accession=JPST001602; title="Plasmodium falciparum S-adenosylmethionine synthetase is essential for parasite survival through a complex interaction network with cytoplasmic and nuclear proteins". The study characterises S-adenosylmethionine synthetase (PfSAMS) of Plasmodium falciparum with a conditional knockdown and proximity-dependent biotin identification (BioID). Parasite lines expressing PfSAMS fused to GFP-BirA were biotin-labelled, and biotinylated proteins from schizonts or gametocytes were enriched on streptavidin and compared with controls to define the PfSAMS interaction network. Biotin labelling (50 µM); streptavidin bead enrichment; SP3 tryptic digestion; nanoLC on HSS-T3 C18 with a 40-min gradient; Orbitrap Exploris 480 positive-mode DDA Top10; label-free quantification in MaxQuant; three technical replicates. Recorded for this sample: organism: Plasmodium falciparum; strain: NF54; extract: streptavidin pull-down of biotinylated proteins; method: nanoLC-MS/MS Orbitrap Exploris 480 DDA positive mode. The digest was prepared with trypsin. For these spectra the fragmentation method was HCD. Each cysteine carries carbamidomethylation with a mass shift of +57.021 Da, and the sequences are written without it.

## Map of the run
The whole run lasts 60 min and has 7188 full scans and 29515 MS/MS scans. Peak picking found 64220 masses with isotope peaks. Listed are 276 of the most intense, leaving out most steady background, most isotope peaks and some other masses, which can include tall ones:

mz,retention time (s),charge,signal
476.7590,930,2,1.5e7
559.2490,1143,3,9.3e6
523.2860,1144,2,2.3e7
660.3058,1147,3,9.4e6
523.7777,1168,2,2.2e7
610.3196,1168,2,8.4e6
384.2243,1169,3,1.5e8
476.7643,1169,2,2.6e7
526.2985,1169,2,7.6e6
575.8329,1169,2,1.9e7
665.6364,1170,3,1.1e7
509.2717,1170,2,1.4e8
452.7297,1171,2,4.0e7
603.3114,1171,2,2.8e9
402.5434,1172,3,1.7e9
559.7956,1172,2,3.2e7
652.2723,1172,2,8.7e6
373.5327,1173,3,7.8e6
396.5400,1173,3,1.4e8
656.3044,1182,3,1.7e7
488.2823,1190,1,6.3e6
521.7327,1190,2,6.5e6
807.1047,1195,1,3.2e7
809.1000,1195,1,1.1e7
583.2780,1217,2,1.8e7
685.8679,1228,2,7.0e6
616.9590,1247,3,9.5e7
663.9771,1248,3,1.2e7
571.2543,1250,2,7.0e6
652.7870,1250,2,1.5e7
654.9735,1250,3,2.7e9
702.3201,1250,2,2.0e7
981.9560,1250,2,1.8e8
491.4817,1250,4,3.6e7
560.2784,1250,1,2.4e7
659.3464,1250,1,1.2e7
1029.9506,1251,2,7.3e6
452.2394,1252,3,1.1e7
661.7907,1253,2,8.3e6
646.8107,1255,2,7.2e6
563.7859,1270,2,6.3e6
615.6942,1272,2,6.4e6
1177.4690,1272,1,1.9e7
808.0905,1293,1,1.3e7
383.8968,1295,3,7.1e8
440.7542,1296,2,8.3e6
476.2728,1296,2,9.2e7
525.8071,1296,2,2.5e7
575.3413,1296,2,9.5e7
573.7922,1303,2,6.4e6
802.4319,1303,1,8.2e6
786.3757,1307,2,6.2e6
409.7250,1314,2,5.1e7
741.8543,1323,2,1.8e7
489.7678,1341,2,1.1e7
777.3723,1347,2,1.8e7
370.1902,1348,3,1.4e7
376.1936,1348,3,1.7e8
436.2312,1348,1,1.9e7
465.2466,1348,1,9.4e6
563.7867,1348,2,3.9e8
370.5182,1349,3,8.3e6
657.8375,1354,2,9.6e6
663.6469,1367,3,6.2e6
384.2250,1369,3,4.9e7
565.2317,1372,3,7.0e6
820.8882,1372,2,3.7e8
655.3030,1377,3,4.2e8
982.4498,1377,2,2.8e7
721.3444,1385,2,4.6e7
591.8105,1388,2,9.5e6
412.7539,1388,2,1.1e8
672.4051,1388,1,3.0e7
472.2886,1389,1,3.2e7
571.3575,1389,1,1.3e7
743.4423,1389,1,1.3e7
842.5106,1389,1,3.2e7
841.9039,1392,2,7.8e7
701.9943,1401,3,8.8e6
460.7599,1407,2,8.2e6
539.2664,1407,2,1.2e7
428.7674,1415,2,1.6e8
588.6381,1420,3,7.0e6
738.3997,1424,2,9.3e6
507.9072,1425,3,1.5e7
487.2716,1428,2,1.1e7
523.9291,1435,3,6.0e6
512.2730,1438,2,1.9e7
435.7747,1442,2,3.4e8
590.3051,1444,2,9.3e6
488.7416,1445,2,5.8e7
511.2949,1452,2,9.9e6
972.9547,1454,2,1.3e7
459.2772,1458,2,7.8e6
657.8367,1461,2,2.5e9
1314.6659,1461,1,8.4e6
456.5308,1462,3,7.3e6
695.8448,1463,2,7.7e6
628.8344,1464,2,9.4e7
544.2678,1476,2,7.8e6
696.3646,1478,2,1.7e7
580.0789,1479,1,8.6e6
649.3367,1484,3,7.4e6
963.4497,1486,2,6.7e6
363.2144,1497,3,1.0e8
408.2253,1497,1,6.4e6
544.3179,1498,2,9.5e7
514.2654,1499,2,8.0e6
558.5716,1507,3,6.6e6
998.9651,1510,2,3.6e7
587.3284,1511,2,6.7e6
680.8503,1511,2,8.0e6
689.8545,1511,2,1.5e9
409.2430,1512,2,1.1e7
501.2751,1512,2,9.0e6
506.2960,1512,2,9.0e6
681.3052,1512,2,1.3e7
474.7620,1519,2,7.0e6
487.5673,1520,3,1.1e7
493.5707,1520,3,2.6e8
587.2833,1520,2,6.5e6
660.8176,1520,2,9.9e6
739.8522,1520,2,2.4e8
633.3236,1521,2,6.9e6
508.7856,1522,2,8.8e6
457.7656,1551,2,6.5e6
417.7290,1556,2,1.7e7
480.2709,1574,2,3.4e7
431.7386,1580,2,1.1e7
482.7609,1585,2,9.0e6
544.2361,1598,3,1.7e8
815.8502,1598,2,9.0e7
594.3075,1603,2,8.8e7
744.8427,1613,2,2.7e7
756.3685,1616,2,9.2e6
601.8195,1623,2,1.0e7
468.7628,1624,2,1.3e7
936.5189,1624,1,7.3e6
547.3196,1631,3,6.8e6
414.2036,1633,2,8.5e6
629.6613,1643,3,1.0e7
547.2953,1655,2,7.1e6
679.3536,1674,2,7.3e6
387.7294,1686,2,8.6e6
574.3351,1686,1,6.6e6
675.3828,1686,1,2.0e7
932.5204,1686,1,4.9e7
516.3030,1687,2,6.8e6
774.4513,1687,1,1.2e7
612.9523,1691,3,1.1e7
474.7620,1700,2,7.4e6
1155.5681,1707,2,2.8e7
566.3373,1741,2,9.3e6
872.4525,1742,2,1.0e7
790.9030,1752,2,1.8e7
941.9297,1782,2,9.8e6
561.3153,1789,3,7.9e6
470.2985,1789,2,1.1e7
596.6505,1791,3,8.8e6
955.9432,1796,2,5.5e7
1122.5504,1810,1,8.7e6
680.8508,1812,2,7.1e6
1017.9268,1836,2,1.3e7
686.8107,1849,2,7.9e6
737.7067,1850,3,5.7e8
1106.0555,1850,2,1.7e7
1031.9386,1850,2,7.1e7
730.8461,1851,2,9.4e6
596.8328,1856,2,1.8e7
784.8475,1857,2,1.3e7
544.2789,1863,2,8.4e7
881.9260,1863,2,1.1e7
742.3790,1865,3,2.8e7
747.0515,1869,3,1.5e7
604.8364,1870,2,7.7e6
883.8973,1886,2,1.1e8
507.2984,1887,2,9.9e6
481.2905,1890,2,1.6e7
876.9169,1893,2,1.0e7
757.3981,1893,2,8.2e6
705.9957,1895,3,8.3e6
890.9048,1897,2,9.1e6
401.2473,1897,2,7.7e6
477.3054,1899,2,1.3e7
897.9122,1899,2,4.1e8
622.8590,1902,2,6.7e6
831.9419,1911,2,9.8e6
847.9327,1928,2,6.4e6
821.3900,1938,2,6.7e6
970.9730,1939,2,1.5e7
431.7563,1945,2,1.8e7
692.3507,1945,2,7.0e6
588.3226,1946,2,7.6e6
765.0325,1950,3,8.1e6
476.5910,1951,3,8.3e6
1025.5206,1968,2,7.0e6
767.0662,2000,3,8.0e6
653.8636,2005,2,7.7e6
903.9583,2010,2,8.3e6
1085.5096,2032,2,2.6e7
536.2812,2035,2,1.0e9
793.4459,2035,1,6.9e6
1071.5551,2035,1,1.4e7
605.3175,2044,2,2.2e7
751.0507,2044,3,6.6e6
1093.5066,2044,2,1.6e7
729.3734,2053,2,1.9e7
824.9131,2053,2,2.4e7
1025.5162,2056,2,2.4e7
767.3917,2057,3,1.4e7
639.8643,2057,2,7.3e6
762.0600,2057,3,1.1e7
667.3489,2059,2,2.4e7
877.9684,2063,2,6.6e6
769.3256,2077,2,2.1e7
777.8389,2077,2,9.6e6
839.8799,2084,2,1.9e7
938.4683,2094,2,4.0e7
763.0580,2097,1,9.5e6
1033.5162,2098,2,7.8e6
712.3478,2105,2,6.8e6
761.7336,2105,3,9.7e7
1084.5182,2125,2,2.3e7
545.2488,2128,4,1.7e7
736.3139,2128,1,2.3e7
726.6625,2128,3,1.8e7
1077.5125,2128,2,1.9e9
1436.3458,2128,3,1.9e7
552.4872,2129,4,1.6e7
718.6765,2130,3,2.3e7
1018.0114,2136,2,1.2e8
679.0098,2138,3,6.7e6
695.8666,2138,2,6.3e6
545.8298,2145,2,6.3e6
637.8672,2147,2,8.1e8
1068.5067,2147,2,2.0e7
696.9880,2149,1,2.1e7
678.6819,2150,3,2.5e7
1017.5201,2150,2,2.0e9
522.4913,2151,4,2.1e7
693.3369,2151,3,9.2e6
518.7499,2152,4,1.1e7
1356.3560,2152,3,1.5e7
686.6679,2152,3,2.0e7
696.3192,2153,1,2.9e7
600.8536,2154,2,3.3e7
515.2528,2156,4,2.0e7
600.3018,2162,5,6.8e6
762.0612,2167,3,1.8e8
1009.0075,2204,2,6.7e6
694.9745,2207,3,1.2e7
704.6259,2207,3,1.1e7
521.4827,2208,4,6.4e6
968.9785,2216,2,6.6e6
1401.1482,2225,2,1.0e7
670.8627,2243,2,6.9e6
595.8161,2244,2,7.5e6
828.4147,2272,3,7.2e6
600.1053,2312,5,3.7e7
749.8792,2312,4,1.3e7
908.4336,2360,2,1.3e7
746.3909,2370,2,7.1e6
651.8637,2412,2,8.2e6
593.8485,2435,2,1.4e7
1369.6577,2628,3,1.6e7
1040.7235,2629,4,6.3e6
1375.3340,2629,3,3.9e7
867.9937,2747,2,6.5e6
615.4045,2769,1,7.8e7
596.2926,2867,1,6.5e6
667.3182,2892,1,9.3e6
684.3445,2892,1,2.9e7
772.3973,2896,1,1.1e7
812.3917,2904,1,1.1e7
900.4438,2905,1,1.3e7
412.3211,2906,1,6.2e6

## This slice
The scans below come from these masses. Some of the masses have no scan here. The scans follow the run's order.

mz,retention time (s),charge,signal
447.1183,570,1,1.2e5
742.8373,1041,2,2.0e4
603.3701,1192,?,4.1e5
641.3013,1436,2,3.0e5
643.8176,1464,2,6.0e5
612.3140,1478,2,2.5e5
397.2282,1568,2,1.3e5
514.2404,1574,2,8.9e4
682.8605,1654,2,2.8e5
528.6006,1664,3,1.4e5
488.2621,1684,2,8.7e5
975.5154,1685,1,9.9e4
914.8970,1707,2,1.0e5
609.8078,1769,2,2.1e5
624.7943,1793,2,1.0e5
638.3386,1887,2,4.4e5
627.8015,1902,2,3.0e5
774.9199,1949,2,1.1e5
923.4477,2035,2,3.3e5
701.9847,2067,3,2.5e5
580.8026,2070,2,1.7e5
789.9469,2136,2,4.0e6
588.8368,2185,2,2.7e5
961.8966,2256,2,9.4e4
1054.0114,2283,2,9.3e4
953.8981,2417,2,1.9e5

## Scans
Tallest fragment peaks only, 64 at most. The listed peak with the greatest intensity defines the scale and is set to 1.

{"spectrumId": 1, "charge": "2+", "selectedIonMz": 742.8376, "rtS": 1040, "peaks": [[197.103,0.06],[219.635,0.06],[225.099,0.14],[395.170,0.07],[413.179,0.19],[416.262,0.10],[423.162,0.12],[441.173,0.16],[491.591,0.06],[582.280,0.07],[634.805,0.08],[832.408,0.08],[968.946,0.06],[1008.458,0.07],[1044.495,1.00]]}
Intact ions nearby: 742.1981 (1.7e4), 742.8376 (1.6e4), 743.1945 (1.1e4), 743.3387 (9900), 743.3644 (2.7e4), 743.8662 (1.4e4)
Possible peptides:
1) NDPNYKEAYENK, uncertain, 60%
Ions assigned: 1044.495 = y8, 441.173 = b4, 423.162 = b4-H2O, 413.179 = a4

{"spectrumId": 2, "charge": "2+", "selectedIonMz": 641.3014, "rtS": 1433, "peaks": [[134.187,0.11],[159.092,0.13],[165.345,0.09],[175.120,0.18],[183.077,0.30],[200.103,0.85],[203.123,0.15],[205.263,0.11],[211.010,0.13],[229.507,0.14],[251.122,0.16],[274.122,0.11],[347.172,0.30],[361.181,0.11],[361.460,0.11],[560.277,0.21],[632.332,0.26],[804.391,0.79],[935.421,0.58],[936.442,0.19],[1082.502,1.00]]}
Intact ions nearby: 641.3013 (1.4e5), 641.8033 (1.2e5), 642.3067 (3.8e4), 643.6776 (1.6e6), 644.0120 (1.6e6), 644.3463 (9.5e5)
Possible peptides:
1) AQFMGDSELAGR, probable, 90%
Ions assigned: 175.120 = y1, 632.332 = y6, 804.391 = y8, 935.421 = y9, 1082.502 = y10, 200.103 = b2, 347.172 = b3, 183.077 = b2-NH3

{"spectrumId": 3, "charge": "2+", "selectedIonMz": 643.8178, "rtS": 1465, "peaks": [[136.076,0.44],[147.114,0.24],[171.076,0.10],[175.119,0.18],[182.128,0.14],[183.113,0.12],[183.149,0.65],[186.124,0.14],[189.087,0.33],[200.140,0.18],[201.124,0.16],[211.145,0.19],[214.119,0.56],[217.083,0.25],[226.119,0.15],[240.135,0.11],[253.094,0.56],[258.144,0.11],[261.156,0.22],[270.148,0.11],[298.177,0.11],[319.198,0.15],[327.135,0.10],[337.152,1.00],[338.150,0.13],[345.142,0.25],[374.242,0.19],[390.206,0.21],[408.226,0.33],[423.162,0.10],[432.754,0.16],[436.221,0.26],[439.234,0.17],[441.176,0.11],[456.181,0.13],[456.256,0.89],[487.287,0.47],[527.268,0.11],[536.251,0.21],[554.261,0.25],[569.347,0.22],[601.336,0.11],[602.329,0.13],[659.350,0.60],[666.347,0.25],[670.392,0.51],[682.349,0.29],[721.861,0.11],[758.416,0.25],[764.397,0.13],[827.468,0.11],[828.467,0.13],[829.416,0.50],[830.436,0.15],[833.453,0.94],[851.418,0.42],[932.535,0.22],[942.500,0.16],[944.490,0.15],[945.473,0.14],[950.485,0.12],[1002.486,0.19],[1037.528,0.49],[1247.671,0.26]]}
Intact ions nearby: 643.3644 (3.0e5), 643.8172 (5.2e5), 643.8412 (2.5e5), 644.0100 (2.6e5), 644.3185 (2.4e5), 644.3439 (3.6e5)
Possible peptides:
1) SEQIYYELNK, secure, 99%
Ions assigned: 147.114 = y1, 261.156 = y2, 374.242 = y3, 666.347 = y5, 829.416 = y6, 942.500 = y7, 217.083 = b2, 345.142 = b3, 527.268 = y8-NH3²⁺, 327.135 = b3-H2O, 189.087 = a2, 136.076 = Imm-Y
Probably co-isolated: HDTSLKPISVSYNPATAK [z=3] - 253.094 = b2, 319.198 = y3, 441.176 = b4, 487.287 = y5, 554.261 = b5, 601.336 = y6, 764.397 = y7, 1037.528 = y10, 1247.671 = y12

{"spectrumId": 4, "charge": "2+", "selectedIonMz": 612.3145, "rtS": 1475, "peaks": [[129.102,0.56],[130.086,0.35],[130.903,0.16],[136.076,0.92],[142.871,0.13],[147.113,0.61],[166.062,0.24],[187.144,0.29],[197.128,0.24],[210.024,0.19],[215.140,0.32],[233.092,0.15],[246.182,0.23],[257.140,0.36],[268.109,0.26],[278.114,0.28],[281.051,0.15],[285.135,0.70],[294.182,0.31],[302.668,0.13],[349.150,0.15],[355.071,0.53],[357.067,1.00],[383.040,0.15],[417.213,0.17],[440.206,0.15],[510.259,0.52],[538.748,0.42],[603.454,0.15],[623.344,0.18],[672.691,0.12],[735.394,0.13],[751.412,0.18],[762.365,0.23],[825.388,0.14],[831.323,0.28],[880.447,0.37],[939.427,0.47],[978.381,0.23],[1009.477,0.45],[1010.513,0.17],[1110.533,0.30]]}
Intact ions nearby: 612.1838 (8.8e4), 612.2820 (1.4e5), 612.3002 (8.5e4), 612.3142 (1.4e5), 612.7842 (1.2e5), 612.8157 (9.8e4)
Possible peptides:
1) LTEEQISEFK, secure, 99%
Ions assigned: 147.113 = y1, 294.182 = y2, 510.259 = y4, 623.344 = y5, 751.412 = y6, 880.447 = y7, 1009.477 = y8, 1110.533 = y9, 215.140 = b2, 129.102 = y1-H2O, 130.086 = y1-NH3, 197.128 = b2-H2O, 187.144 = a2

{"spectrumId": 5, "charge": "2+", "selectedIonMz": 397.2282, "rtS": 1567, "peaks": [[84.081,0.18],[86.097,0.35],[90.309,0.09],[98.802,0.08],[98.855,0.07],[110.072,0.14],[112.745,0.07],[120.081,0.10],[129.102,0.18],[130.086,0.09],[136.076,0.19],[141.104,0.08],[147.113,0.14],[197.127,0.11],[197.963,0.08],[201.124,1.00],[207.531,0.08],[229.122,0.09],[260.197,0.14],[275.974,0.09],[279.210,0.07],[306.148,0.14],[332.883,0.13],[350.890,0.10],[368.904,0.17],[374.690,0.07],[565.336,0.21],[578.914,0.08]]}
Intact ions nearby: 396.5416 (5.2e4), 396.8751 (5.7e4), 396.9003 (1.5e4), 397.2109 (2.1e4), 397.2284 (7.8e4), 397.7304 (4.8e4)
Possible peptides: no reliable match

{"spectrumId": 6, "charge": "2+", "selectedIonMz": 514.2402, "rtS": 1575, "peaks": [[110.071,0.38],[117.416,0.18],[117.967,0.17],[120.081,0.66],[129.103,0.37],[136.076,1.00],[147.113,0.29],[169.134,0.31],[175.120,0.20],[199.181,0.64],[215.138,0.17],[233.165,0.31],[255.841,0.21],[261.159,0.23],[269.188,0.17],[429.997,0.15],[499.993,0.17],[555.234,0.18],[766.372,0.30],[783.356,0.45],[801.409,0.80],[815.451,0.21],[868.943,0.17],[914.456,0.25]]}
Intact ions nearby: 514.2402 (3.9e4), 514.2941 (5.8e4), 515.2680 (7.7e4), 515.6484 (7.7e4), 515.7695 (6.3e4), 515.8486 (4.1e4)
Possible peptides: unknown

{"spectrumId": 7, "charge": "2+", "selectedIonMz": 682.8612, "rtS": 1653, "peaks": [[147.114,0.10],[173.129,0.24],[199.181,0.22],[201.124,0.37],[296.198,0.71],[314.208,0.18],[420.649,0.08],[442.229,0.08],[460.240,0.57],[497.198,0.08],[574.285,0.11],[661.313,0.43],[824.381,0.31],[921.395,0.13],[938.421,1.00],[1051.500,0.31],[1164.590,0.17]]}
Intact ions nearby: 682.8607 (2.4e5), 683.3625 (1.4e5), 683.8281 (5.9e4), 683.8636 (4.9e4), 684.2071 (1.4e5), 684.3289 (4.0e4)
Possible peptides:
1) LSLINYSNPSEK, secure, 99%
Ions assigned: 147.114 = y1, 460.240 = y4, 574.285 = y5, 661.313 = y6, 824.381 = y7, 938.421 = y8, 1051.500 = y9, 1164.590 = y10, 201.124 = b2, 314.208 = b3, 442.229 = y4-H2O, 921.395 = y8-NH3, 296.198 = b3-H2O, 173.129 = a2

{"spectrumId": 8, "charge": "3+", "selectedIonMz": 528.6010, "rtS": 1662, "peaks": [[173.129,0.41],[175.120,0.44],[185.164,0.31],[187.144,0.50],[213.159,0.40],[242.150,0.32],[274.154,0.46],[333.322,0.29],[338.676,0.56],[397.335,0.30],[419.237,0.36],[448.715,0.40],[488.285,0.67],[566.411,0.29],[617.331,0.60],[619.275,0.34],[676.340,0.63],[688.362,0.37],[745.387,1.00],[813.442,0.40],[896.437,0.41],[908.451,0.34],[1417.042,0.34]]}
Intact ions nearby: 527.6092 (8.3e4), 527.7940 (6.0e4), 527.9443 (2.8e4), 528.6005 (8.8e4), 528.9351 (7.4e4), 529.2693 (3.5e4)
Possible peptides:
1) GAVALADFYPFGAER, uncertain, 60%
Ions assigned: 175.120 = y1, 676.340 = y6, 338.676 = y6²⁺, 745.387 = b8, 908.451 = b9, 242.150 = internal-AVA

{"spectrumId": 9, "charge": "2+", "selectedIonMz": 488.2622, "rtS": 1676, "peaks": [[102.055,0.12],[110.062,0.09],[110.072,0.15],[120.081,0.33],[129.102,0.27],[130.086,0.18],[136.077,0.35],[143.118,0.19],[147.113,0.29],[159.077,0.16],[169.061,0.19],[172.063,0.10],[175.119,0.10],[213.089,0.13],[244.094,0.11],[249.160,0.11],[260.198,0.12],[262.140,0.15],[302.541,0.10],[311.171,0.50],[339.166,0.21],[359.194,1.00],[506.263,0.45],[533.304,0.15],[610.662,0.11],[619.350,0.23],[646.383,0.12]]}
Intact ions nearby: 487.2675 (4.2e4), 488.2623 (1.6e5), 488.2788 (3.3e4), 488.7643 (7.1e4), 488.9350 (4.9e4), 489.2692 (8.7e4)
Possible peptides:
1) EGGLIFPDK, secure, 99%
Ions assigned: 147.113 = y1, 262.140 = y2, 359.194 = y3, 506.263 = y4, 619.350 = y5, 244.094 = b3, 129.102 = y1-H2O, 130.086 = y1-NH3, 169.061 = b2-H2O, 339.166 = b4-H2O, 102.055 = a1, 159.077 = a2, 213.089 = internal-PD, 120.081 = Imm-F

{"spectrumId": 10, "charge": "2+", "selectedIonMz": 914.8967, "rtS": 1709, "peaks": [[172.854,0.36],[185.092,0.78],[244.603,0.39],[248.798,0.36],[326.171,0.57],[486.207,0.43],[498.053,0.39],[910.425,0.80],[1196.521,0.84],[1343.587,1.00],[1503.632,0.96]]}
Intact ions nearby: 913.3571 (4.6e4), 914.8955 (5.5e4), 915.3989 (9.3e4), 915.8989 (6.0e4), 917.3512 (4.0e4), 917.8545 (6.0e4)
Possible peptides:
1) DPICFGNDYESINER, probable, 90%
Ions assigned: 910.425 = y7, 1196.521 = y10, 1343.587 = y11, 1503.632 = y12, 326.171 = b3, 486.207 = b4, 185.092 = a2

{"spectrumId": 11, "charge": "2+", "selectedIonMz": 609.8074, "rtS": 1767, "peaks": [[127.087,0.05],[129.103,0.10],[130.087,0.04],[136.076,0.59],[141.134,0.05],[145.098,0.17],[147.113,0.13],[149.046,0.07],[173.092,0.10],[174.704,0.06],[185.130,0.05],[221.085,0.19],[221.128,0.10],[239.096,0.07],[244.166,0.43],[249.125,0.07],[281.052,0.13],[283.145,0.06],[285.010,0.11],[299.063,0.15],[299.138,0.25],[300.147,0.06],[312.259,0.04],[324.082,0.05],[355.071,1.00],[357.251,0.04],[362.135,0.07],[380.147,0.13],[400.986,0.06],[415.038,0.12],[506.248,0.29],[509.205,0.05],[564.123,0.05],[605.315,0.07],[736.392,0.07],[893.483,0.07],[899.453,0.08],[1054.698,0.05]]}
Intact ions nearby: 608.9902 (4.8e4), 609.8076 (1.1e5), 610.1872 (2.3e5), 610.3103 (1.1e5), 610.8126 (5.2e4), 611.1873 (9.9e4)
Possible peptides:
1) ATFYDTYIPK, secure, 99%
Ions assigned: 147.113 = y1, 244.166 = y2, 357.251 = y3, 736.392 = y6, 899.453 = y7, 173.092 = b2, 129.103 = y1-H2O, 130.087 = y1-NH3, 145.098 = a2, 362.135 = internal-YDT-H2O, 380.147 = internal-YDT, 136.076 = Imm-Y

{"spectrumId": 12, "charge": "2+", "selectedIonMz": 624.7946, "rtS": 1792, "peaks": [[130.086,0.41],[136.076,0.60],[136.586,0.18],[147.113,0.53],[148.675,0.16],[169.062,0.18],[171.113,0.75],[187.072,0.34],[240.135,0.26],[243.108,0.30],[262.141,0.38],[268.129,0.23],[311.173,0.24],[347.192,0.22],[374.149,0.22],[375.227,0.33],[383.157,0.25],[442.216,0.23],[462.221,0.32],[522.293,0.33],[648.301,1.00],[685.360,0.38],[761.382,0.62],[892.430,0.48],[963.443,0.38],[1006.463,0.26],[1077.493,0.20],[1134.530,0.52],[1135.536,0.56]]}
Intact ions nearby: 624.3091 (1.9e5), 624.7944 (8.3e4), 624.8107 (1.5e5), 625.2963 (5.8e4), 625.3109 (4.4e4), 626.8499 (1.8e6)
Possible peptides:
1) EGVDYYFIDK, secure, 99%
Ions assigned: 147.113 = y1, 262.141 = y2, 375.227 = y3, 522.293 = y4, 685.360 = y5, 963.443 = y7, 187.072 = b2, 130.086 = y1-NH3, 169.062 = b2-H2O, 268.129 = b3-H2O, 383.157 = b4-H2O, 136.076 = Imm-Y

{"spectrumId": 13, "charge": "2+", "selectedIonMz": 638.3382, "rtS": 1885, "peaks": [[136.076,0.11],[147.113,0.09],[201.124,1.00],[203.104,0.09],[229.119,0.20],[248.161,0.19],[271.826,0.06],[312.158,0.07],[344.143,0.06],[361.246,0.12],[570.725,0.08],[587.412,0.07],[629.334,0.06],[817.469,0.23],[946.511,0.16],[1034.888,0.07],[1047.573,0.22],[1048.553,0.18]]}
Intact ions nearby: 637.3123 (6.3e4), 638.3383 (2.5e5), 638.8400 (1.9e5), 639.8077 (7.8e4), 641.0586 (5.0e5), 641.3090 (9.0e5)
Possible peptides:
1) DLTEDDLLITK, secure, 99%
Ions assigned: 147.113 = y1, 248.161 = y2, 361.246 = y3, 587.412 = y5, 817.469 = y7, 946.511 = y8, 229.119 = b2, 312.158 = b3-H2O, 201.124 = a2, 629.334 = p-H2O²⁺

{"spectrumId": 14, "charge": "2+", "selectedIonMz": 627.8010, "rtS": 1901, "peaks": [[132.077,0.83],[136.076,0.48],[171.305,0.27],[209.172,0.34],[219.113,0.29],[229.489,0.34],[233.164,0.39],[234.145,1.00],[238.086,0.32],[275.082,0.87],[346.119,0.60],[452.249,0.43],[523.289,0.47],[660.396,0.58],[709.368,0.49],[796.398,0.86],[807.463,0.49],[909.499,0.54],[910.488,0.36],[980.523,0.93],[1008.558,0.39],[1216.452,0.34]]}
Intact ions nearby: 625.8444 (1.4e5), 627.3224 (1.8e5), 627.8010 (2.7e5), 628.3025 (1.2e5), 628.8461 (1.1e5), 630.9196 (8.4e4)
Possible peptides:
1) NCALSWAFASK, secure, 99%
Ions assigned: 234.145 = y2, 452.249 = y4, 523.289 = y5, 709.368 = y6, 796.398 = y7, 980.523 = y9, 275.082 = b2, 346.119 = b3, 219.113 = internal-AF

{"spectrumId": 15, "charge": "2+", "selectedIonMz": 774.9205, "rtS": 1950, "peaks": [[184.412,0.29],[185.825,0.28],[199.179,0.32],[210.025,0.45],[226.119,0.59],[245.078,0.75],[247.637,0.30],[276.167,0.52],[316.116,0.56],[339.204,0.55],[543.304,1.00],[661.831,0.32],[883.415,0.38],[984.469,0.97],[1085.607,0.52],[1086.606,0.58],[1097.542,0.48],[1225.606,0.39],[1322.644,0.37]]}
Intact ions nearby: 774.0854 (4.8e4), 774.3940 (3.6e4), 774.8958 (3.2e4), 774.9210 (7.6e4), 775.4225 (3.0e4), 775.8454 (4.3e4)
Possible peptides:
1) ILPGAITTDIYDTR, probable, 90%
Ions assigned: 276.167 = y2, 883.415 = y7, 984.469 = y8, 1097.542 = y9, 1225.606 = y11, 1322.644 = y12, 661.831 = y12²⁺, 199.179 = a2, 226.119 = internal-PGA, 339.204 = internal-LPGA

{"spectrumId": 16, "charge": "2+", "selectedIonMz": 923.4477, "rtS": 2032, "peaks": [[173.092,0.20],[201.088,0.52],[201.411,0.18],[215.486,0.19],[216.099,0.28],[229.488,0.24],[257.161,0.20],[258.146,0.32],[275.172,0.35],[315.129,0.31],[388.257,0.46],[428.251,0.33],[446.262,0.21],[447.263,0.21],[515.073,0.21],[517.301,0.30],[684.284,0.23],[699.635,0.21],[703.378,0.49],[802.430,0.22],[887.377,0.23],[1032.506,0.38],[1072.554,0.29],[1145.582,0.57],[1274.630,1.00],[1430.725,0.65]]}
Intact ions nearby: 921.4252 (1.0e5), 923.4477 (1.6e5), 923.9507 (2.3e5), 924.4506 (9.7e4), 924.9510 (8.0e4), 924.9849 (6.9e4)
Possible peptides:
1) AENTGVELDDVWELQK, secure, 99%
Ions assigned: 275.172 = y2, 388.257 = y3, 517.301 = y4, 703.378 = y5, 1032.506 = y8, 1145.582 = y9, 1274.630 = y10, 1430.725 = y12, 201.088 = b2, 315.129 = b3, 257.161 = y2-H2O, 258.146 = y2-NH3, 684.284 = b7-NH3, 173.092 = a2, 216.099 = internal-NT

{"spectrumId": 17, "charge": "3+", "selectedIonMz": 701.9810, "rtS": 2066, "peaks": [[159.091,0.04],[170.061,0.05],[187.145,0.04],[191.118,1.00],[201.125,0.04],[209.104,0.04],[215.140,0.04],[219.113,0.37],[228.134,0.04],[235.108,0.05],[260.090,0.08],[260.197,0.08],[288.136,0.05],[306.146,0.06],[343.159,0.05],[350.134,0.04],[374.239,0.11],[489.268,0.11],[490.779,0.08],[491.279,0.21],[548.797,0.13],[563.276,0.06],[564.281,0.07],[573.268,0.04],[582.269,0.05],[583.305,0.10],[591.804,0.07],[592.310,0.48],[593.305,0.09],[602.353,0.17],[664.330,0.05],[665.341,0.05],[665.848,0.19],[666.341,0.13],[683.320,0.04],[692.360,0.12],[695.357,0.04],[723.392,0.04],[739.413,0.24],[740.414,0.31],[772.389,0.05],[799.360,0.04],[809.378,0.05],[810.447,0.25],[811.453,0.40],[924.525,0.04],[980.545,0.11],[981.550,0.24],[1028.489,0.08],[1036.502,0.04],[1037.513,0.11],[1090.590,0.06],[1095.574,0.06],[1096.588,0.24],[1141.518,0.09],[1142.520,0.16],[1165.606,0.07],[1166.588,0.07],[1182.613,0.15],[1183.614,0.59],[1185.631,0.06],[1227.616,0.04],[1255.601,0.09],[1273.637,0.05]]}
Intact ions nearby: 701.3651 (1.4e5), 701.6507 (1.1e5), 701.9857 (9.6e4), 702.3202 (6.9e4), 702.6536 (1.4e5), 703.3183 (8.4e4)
Possible peptides: no reliable match

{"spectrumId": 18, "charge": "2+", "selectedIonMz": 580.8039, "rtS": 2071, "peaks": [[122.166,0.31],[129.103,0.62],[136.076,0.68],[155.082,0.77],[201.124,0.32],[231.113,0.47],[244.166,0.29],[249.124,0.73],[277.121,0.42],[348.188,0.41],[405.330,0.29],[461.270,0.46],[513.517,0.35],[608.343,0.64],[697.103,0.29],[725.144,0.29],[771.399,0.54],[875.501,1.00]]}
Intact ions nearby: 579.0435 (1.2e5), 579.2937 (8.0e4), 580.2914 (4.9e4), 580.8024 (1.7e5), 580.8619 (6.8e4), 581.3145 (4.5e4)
Possible peptides:
1) EFLYFINSK, secure, 99%
Ions assigned: 348.188 = y3, 461.270 = y4, 608.343 = y5, 771.399 = y6, 277.121 = b2, 129.103 = y1-H2O, 249.124 = a2, 136.076 = Imm-Y

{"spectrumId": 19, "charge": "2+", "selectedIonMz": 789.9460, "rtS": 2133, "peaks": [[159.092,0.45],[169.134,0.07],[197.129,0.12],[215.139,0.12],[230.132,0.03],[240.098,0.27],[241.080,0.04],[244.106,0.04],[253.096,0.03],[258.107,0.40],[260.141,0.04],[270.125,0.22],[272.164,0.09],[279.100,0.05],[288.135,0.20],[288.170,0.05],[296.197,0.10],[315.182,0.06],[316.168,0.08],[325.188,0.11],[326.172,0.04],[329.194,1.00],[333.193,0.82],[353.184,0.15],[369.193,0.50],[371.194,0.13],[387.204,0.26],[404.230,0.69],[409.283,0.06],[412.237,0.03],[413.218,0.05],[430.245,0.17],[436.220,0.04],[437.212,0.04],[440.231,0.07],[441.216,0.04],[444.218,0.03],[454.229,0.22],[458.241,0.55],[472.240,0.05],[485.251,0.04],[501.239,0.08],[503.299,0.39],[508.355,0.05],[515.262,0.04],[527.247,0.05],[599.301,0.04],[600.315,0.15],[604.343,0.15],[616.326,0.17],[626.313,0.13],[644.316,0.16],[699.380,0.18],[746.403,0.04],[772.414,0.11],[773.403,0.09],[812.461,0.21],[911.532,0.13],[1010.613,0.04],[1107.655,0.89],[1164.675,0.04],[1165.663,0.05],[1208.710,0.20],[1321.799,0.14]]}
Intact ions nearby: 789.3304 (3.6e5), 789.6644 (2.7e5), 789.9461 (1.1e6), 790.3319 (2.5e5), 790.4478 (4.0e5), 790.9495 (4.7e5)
Possible peptides:
1) EQITPVVLVVGDPGR, secure, 99%
Ions assigned: 329.194 = y3, 444.218 = y4, 501.239 = y5, 600.315 = y6, 699.380 = y7, 812.461 = y8, 911.532 = y9, 1010.613 = y10, 1107.655 = y11, 1208.710 = y12, 1321.799 = y13, 258.107 = b2, 371.194 = b3, 472.240 = b4, 240.098 = b2-H2O, 241.080 = b2-NH3, 353.184 = b3-H2O, 454.229 = b4-H2O, 296.197 = internal-PVV, 409.283 = internal-PVVL

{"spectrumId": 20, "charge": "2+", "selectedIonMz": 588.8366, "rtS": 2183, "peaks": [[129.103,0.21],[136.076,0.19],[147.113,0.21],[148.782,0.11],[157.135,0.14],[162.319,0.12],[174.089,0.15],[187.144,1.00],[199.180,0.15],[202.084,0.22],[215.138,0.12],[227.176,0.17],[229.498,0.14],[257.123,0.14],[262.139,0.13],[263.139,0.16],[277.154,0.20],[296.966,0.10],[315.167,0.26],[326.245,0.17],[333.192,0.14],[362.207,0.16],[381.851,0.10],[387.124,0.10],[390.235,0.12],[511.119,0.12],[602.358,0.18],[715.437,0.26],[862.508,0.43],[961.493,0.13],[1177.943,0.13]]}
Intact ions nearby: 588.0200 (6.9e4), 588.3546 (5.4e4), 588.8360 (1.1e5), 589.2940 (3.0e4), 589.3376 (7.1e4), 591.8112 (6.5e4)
Possible peptides:
1) NSLFLINIDK, secure, 99%
Ions assigned: 147.113 = y1, 262.139 = y2, 602.358 = y5, 715.437 = y6, 862.508 = y7, 202.084 = b2, 315.167 = b3, 129.103 = y1-H2O, 174.089 = a2

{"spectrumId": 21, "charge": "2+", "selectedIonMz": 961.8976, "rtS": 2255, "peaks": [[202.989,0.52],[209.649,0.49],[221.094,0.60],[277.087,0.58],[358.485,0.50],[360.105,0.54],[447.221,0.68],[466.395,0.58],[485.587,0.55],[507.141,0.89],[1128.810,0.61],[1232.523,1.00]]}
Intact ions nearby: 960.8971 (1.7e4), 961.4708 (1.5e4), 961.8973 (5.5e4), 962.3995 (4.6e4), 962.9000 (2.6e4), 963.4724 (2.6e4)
Possible peptides:
1) DDEM[+15.9949]ALDDFNFFDANK, probable, 90%
Ions assigned: 447.221 = y4, 1232.523 = y10, 360.105 = b3, 507.141 = b4, 277.087 = internal-EM[+15.9949]

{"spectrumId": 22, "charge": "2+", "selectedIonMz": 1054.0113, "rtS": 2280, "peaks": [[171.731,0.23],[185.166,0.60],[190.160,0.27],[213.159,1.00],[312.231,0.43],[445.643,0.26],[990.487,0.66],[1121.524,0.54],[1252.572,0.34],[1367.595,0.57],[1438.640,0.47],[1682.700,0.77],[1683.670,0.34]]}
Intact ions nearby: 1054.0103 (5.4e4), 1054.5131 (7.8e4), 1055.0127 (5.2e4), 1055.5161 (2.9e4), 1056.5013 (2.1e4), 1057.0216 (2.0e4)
Possible peptides:
1) LVVLDEADMMTEDAQSALR, probable, 90%
Ions assigned: 990.487 = y9, 1121.524 = y10, 1252.572 = y11, 1367.595 = y12, 1438.640 = y13, 1682.700 = y15, 213.159 = b2, 312.231 = b3, 185.166 = a2

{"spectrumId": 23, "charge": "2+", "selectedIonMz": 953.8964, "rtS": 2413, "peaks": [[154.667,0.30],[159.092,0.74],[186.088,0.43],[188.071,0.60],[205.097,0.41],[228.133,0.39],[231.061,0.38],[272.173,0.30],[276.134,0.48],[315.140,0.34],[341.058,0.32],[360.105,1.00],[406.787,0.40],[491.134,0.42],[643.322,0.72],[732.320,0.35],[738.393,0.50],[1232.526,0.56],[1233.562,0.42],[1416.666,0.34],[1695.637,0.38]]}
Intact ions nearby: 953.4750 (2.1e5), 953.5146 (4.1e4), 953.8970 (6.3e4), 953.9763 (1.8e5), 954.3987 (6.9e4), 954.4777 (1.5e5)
Possible peptides:
1) DDEMALDDFNFFDANK, probable, 90%
Ions assigned: 1232.526 = y10, 1416.666 = y12, 231.061 = b2, 360.105 = b3

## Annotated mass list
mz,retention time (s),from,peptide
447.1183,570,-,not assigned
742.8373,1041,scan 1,NDPNYKEAYENK (uncertain)
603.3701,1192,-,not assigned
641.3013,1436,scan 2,AQFMGDSELAGR
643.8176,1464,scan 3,SEQIYYELNK
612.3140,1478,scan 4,LTEEQISEFK
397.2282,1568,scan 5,not assigned
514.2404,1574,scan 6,not assigned
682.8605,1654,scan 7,LSLINYSNPSEK
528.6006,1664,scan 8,GAVALADFYPFGAER (uncertain)
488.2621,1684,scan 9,EGGLIFPDK
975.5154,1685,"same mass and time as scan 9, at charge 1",EGGLIFPDK
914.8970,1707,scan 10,DPICFGNDYESINER
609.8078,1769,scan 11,ATFYDTYIPK
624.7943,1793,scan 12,EGVDYYFIDK
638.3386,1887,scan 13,DLTEDDLLITK
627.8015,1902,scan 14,NCALSWAFASK
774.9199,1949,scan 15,ILPGAITTDIYDTR
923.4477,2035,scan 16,AENTGVELDDVWELQK
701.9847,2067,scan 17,not assigned
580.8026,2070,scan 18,EFLYFINSK
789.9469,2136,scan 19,EQITPVVLVVGDPGR
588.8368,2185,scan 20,NSLFLINIDK
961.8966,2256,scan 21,DDEM[+15.9949]ALDDFNFFDANK
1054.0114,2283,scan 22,LVVLDEADMMTEDAQSALR
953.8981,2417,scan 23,DDEMALDDFNFFDANK